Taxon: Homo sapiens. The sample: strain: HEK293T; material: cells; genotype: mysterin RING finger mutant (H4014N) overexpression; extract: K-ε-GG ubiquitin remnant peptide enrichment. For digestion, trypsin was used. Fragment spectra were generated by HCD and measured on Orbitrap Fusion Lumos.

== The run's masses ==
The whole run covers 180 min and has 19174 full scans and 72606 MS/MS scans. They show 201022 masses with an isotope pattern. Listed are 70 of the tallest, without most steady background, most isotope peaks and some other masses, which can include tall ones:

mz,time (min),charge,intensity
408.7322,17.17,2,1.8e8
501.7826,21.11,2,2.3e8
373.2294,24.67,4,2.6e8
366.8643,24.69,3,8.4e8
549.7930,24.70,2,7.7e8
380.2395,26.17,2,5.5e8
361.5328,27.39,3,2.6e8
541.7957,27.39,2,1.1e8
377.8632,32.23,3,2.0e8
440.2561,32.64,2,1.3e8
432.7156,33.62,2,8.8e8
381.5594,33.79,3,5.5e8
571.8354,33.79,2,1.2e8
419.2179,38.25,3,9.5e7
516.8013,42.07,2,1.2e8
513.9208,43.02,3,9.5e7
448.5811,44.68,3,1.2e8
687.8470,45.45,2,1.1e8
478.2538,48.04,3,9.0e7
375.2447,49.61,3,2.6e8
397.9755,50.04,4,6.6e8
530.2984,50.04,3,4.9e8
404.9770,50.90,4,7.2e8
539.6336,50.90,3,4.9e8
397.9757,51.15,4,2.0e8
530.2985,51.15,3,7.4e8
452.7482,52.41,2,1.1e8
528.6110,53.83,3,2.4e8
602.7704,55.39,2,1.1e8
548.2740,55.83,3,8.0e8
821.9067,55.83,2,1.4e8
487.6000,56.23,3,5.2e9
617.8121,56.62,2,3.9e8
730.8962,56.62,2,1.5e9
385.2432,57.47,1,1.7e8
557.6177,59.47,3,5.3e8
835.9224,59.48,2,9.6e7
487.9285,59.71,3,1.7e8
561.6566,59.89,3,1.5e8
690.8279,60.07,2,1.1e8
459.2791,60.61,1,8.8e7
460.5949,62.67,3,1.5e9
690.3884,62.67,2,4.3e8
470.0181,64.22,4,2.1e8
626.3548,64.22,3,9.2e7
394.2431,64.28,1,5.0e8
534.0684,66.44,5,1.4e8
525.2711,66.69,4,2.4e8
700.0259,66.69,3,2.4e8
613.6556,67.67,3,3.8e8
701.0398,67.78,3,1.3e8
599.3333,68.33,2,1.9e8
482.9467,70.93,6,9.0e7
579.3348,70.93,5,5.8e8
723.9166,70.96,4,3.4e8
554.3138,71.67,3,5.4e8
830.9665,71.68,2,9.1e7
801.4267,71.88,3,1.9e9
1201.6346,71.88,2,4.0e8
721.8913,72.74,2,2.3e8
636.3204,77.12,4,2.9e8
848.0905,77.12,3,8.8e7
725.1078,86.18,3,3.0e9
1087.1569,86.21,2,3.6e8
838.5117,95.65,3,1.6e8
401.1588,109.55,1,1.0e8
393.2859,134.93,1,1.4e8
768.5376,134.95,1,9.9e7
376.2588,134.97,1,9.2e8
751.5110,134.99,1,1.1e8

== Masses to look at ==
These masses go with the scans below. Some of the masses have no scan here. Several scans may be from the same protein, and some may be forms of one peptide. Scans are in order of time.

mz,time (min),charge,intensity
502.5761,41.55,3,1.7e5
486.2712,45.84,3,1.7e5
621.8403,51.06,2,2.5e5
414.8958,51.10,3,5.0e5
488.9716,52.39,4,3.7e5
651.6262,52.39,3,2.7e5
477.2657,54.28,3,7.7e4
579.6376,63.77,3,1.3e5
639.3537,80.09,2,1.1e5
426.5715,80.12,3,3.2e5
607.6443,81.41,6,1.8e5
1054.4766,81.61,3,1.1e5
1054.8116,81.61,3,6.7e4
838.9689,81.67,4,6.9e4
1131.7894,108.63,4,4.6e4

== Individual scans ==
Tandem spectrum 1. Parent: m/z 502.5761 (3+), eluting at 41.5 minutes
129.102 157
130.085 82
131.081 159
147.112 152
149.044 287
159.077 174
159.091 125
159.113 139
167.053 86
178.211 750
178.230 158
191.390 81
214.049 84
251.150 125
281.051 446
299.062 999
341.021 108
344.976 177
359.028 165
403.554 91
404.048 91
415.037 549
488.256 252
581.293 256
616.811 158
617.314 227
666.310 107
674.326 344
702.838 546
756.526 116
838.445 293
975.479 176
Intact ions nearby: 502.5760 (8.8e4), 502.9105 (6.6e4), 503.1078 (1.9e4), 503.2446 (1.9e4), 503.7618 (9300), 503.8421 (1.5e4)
Top hit: no reliable match

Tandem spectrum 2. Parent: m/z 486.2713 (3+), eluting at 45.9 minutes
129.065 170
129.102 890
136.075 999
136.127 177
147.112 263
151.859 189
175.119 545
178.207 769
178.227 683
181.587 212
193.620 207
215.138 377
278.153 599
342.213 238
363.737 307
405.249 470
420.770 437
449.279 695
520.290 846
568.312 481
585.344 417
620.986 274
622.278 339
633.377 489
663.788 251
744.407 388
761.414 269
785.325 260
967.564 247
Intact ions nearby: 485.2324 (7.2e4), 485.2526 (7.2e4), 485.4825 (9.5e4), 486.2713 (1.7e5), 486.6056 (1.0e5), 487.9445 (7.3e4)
Top hit: KLYYQQLK[GG]MK, probability 0.99
From: Ubiquitin carboxyl-terminal hydrolase 7 (USP7, Q93009)
Annotation:
129.10	y1-H2O
136.08	imm Y
147.11	y1
278.15	y2
405.25	b3
520.29	y3
568.31	b4
633.38	y4
744.41	y5-NH3

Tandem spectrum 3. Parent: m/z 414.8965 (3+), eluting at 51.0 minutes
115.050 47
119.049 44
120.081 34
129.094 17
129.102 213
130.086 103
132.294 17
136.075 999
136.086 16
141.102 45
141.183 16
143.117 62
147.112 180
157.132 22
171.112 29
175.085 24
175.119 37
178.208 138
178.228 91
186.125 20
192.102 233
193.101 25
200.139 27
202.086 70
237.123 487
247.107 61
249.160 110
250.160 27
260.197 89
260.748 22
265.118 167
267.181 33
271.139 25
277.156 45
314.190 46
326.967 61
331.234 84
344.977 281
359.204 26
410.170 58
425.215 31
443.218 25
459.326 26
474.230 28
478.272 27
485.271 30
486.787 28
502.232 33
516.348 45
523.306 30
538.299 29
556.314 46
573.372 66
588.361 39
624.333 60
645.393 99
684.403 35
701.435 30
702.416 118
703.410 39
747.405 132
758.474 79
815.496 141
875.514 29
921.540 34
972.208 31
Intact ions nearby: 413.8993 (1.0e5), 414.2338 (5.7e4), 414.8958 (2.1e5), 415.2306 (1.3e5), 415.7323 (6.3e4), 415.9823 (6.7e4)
Top hit: YTYLEK[GG]AIK, probability 0.99
From: Ubiquitin carboxyl-terminal hydrolase 7 (USP7, Q93009)
Annotation:
129.10	y1-H2O
130.09	y1-NH3
136.08	imm Y
147.11	y1
237.12	a2
247.11	b2-H2O
249.16	internal YL-CO
260.20	y2
265.12	b2
277.16	internal YL
331.23	y3
410.17	b3-H2O
485.27	internal LEK[GG]
573.37	y4
684.40	y5-H2O
702.42	y5
815.50	y6

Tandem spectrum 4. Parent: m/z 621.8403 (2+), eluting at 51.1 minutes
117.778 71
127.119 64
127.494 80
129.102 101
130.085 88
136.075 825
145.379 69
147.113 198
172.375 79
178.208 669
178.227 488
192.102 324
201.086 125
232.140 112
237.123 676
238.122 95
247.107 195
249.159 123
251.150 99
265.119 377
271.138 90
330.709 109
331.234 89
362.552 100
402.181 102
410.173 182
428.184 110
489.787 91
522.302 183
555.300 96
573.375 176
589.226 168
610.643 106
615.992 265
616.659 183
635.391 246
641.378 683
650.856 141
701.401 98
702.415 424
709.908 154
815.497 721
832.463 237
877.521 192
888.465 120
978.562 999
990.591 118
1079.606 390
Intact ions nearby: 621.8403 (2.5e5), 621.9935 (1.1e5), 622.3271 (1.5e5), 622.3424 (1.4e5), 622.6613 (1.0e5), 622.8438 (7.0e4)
The same neutral mass as scan 3, at another charge and at about the same time. Shared peaks include that scan's b2, y1, y3, y4, y5 and y6.
Top hit: YTYLEK[GG]AIK, probability 0.99
From: Ubiquitin carboxyl-terminal hydrolase 7 (USP7, Q93009)
Annotation:
129.10	y1-H2O
130.09	y1-NH3
136.08	imm Y
147.11	y1
237.12	a2
247.11	b2-H2O
265.12	b2
331.23	y3
410.17	b3-H2O
428.18	b3
489.79	y7^2
573.38	y4
702.42	y5
815.50	y6
978.56	y7
1079.61	y8

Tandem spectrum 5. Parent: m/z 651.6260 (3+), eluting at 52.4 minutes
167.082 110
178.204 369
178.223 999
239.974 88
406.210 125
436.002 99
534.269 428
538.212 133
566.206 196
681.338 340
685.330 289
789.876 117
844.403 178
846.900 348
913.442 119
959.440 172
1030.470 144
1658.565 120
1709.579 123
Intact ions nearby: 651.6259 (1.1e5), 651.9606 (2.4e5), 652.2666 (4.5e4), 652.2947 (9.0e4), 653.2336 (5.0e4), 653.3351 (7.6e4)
Top hit: EMDAHPK[GG]ADYFGAC[Carbamidomethyl]VK, probability 0.99
From: LIM domain-containing protein 1 (LIMD1, Q9UGP4)
Annotation:
406.21	y3
534.27	y5
566.21	b5-H2O
681.34	y6
685.33	y11^2
844.40	y7
846.90	y14^2
959.44	y8
1030.47	y9

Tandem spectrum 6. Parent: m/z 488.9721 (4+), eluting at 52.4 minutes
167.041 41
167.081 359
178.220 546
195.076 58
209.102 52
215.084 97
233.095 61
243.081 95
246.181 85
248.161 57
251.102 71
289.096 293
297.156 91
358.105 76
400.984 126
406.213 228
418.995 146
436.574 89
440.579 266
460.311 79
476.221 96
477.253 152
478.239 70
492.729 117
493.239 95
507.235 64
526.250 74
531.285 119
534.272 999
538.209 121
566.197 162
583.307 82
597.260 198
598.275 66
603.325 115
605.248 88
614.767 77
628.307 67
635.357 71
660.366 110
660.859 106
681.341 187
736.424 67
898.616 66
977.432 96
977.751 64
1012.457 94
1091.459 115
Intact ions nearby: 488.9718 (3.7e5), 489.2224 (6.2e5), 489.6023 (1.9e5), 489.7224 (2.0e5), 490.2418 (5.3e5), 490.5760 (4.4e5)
Same neutral mass as scan 5, in a different charge state and at about the same time. Shared peaks include scan 5's y3, y5 and y6.
Top hit: EMDAHPK[GG]ADYFGAC[Carbamidomethyl]VK, probability 0.90
From: LIM domain-containing protein 1 (LIMD1, Q9UGP4)
Annotation:
233.10	a2
243.08	b2-H2O
246.18	y2
289.10	internal GAC[Carbamidomethyl]
358.11	b3-H2O
406.21	y3
477.25	y4
534.27	y5
681.34	y6
1012.46	y9-H2O
1091.46	b9-H2O

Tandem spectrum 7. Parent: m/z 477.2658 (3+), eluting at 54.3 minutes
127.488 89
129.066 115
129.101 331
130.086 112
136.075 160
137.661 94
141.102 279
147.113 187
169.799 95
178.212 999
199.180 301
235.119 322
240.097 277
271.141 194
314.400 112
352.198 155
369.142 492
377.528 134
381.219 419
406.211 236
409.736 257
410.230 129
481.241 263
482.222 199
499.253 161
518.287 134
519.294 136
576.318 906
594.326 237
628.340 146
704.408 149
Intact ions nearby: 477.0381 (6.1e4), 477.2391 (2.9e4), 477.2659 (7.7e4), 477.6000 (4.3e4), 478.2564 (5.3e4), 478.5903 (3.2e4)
Top hit: QQELIK[GG]GIC[Carbamidomethyl]VK, probability 0.99
From: Sideroflexin-2 (SFXN2, Q96NB2)
Annotation:
129.10	y1-H2O
130.09	y1-NH3
147.11	y1
240.10	b2-NH3
369.14	b3-NH3
406.21	y3
409.74	y6^2
481.24	b4-H2O
482.22	b4-NH3
499.25	b4
519.29	y4
576.32	y5
594.33	b5-H2O

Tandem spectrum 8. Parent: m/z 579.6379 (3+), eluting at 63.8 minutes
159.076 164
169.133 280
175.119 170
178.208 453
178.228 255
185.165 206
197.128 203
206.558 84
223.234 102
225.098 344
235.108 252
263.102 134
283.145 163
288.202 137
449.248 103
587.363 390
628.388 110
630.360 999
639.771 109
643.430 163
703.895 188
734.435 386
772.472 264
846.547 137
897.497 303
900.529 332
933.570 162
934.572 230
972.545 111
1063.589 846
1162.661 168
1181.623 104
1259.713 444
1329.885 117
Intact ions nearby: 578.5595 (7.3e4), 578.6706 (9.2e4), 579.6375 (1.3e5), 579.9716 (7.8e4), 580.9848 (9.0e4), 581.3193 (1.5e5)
Top hit: ASDGFPVYQEK[GG]IIR, probability 0.99
From: Ankyrin repeat and MYND domain-containing protein 2 (ANKMY2, Q8IV38)
Annotation:
159.08	b2
169.13	internal PV-CO
175.12	y1
197.13	internal PV
288.20	y2
630.36	y9^2
643.43	y4
703.90	y10^2
772.47	y5
900.53	y6
1063.59	y7
1162.66	y8
1259.71	y9

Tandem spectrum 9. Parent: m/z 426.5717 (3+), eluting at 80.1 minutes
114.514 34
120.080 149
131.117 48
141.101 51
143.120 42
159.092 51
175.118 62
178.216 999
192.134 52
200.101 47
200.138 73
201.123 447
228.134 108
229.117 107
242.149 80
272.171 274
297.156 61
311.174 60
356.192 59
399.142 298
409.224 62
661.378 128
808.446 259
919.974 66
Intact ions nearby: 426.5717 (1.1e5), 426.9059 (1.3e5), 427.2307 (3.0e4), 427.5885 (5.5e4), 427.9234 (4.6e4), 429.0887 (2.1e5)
Top hit: DLLQFFK[GG]PR, probability 0.99
From: Ubiquitin carboxyl-terminal hydrolase 7 (USP7, Q93009)
Annotation:
120.08	imm F
175.12	y1
201.12	a2
229.12	b2
272.17	y2
661.38	y4
808.45	y5

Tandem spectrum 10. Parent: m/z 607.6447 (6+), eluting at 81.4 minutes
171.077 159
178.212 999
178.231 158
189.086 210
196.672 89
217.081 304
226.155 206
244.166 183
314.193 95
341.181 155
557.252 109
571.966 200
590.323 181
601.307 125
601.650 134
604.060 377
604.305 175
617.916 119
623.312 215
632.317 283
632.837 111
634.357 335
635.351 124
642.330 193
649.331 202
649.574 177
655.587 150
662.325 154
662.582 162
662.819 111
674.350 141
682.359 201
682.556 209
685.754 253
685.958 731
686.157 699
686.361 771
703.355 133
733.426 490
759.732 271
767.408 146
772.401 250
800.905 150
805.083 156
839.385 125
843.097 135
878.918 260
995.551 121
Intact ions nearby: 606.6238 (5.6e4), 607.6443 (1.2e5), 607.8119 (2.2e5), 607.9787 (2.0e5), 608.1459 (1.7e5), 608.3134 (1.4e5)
Top hit: TDPKDPANYILHAVLVHSGDNHGGHYVVYLNPK, probability 0.90
From: Ubiquitin carboxyl-terminal hydrolase 7 (USP7, Q93009)
Annotation:
189.09	a2
217.08	b2
226.16	y2-H2O
244.17	y2
341.18	y3-NH3
557.25	b5
623.31	internal PKDPAN
634.36	y5
674.35	b12-H2O^2
733.43	y6
805.08	y22^3
839.39	b8
878.92	y16^2
995.55	y8

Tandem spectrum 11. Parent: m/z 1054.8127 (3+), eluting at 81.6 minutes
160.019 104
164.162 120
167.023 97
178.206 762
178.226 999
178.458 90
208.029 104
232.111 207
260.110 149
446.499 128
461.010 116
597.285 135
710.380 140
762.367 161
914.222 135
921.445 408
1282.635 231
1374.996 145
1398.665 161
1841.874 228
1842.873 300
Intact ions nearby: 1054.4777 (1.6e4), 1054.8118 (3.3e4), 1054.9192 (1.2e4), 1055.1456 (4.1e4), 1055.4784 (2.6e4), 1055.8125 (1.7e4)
Top hit: C[Carbamidomethyl]VIC[Carbamidomethyl]NEC[Carbamidomethyl]LDGVPFTVDSENK[GG]IYC[Carbamidomethyl]VR selected as M+1, probability 0.60
From: LIM domain-containing protein 1 (LIMD1, Q9UGP4), if the peptide is right
Annotation:
232.11	a2
260.11	b2
597.29	y4
710.38	y5
921.45	y14^2
1282.64	y9
1841.87	y14
1842.87	y14+i

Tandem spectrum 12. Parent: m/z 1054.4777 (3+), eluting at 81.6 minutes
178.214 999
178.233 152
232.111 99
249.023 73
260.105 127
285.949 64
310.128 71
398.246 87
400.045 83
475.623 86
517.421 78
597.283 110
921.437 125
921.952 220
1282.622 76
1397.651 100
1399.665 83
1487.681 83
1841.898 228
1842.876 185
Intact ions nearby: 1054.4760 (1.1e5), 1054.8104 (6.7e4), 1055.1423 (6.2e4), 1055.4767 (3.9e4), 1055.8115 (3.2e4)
Top hit: C[Carbamidomethyl]VIC[Carbamidomethyl]NEC[Carbamidomethyl]LDGVPFTVDSENK[GG]IYC[Carbamidomethyl]VR, probability 0.60
From: LIM domain-containing protein 1 (LIMD1, Q9UGP4), if the peptide is right
Annotation:
232.11	a2
260.11	b2
597.28	y4
921.44	y14^2
1282.62	y9
1397.65	y10
1841.90	y14

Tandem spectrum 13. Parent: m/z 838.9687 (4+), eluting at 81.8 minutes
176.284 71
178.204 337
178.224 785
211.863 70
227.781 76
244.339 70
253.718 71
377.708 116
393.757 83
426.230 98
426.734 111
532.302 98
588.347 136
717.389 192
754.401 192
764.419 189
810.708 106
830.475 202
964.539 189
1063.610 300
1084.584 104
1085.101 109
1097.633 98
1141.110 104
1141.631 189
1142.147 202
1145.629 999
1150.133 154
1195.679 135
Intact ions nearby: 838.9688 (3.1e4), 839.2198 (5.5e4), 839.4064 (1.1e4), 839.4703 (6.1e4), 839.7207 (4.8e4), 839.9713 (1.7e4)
Top hit: VRLPC[Carbamidomethyl]QPLVPGPELRPSAAELK[GG]LEALTQR, probability 0.90
From: LIM domain-containing protein 1 (LIMD1, Q9UGP4)
Annotation:
377.71	b6^2
426.23	b7^2
532.30	b9^2
588.35	y5
717.39	y6
754.40	b6
830.48	y7
964.54	b8
1063.61	b9
1084.58	b20^2
1145.63	y20^2

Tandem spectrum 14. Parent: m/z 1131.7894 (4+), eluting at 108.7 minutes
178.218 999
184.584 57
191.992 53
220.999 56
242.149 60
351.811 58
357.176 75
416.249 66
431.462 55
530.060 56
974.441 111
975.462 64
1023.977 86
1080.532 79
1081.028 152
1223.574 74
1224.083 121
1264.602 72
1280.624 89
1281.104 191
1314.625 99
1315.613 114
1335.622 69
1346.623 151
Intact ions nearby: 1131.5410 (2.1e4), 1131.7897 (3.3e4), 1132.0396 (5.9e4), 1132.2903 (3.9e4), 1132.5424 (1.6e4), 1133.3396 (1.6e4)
Top hit: IQDYDVSLDK[GG]ALDELMDGDIIVFQKDDPENDNSELPTAK selected as M+1, probability 0.40; else IQDYDVSLDK[GG]ALDELMDGDIIVFQKDDPENDN[Deamidated]SELPTAK, probability 0.15
Deamidation and a 13C precursor both add about 1 Da.
From: Ubiquitin carboxyl-terminal hydrolase 7 (USP7, Q93009), if the peptide is right
Annotation for the leading candidate:
242.15	b2
357.18	b3
416.25	y4
974.44	y17^2
1023.98	y18^2
1080.53	y19^2
1081.03	y19^2+i
1280.62	y23^2
1314.63	y12

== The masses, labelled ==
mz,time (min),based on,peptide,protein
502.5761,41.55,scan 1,unknown,-
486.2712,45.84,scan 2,KLYYQQLK[GG]MK,USP7
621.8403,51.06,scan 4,YTYLEK[GG]AIK,USP7
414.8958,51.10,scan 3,YTYLEK[GG]AIK,USP7
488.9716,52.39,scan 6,EMDAHPK[GG]ADYFGAC[Carbamidomethyl]VK,LIMD1
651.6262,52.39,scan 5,EMDAHPK[GG]ADYFGAC[Carbamidomethyl]VK,LIMD1
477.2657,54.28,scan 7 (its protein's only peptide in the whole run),QQELIK[GG]GIC[Carbamidomethyl]VK,SFXN2 (rests on one peptide)
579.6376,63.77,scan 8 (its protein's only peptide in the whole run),ASDGFPVYQEK[GG]IIR,ANKMY2 (rests on one peptide)
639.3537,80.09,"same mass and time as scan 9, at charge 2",DLLQFFK[GG]PR,USP7
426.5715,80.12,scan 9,DLLQFFK[GG]PR,USP7
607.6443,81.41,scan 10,TDPKDPANYILHAVLVHSGDNHGGHYVVYLNPK,USP7
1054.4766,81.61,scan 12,C[Carbamidomethyl]VIC[Carbamidomethyl]NEC[Carbamidomethyl]LDGVPFTVDSENK[GG]IYC[Carbamidomethyl]VR (uncertain),"LIMD1, if the peptide is right"
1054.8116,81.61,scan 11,C[Carbamidomethyl]VIC[Carbamidomethyl]NEC[Carbamidomethyl]LDGVPFTVDSENK[GG]IYC[Carbamidomethyl]VR selected as M+1 (uncertain),"LIMD1, if the peptide is right"
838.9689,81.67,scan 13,VRLPC[Carbamidomethyl]QPLVPGPELRPSAAELK[GG]LEALTQR,LIMD1
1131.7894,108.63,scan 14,IQDYDVSLDK[GG]ALDELMDGDIIVFQKDDPENDNSELPTAK selected as M+1 (only a guess),"USP7, if the peptide is right"

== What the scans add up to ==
- Scans 2, 3, 4, 9 and 10: 4 peptides of Ubiquitin carboxyl-terminal hydrolase 7 (USP7, Q93009). These scans cover residues 440-472, 863-871, 875-884 and 1091-1099 of its 1102 residues. Scan 14 may belong here too.
- Scans 5, 6 and 13: 2 peptides of LIM domain-containing protein 1 (LIMD1, Q9UGP4). These scans cover residues 427-455 and 459-474 of its 676 residues. Scans 11 and 12 may belong here too.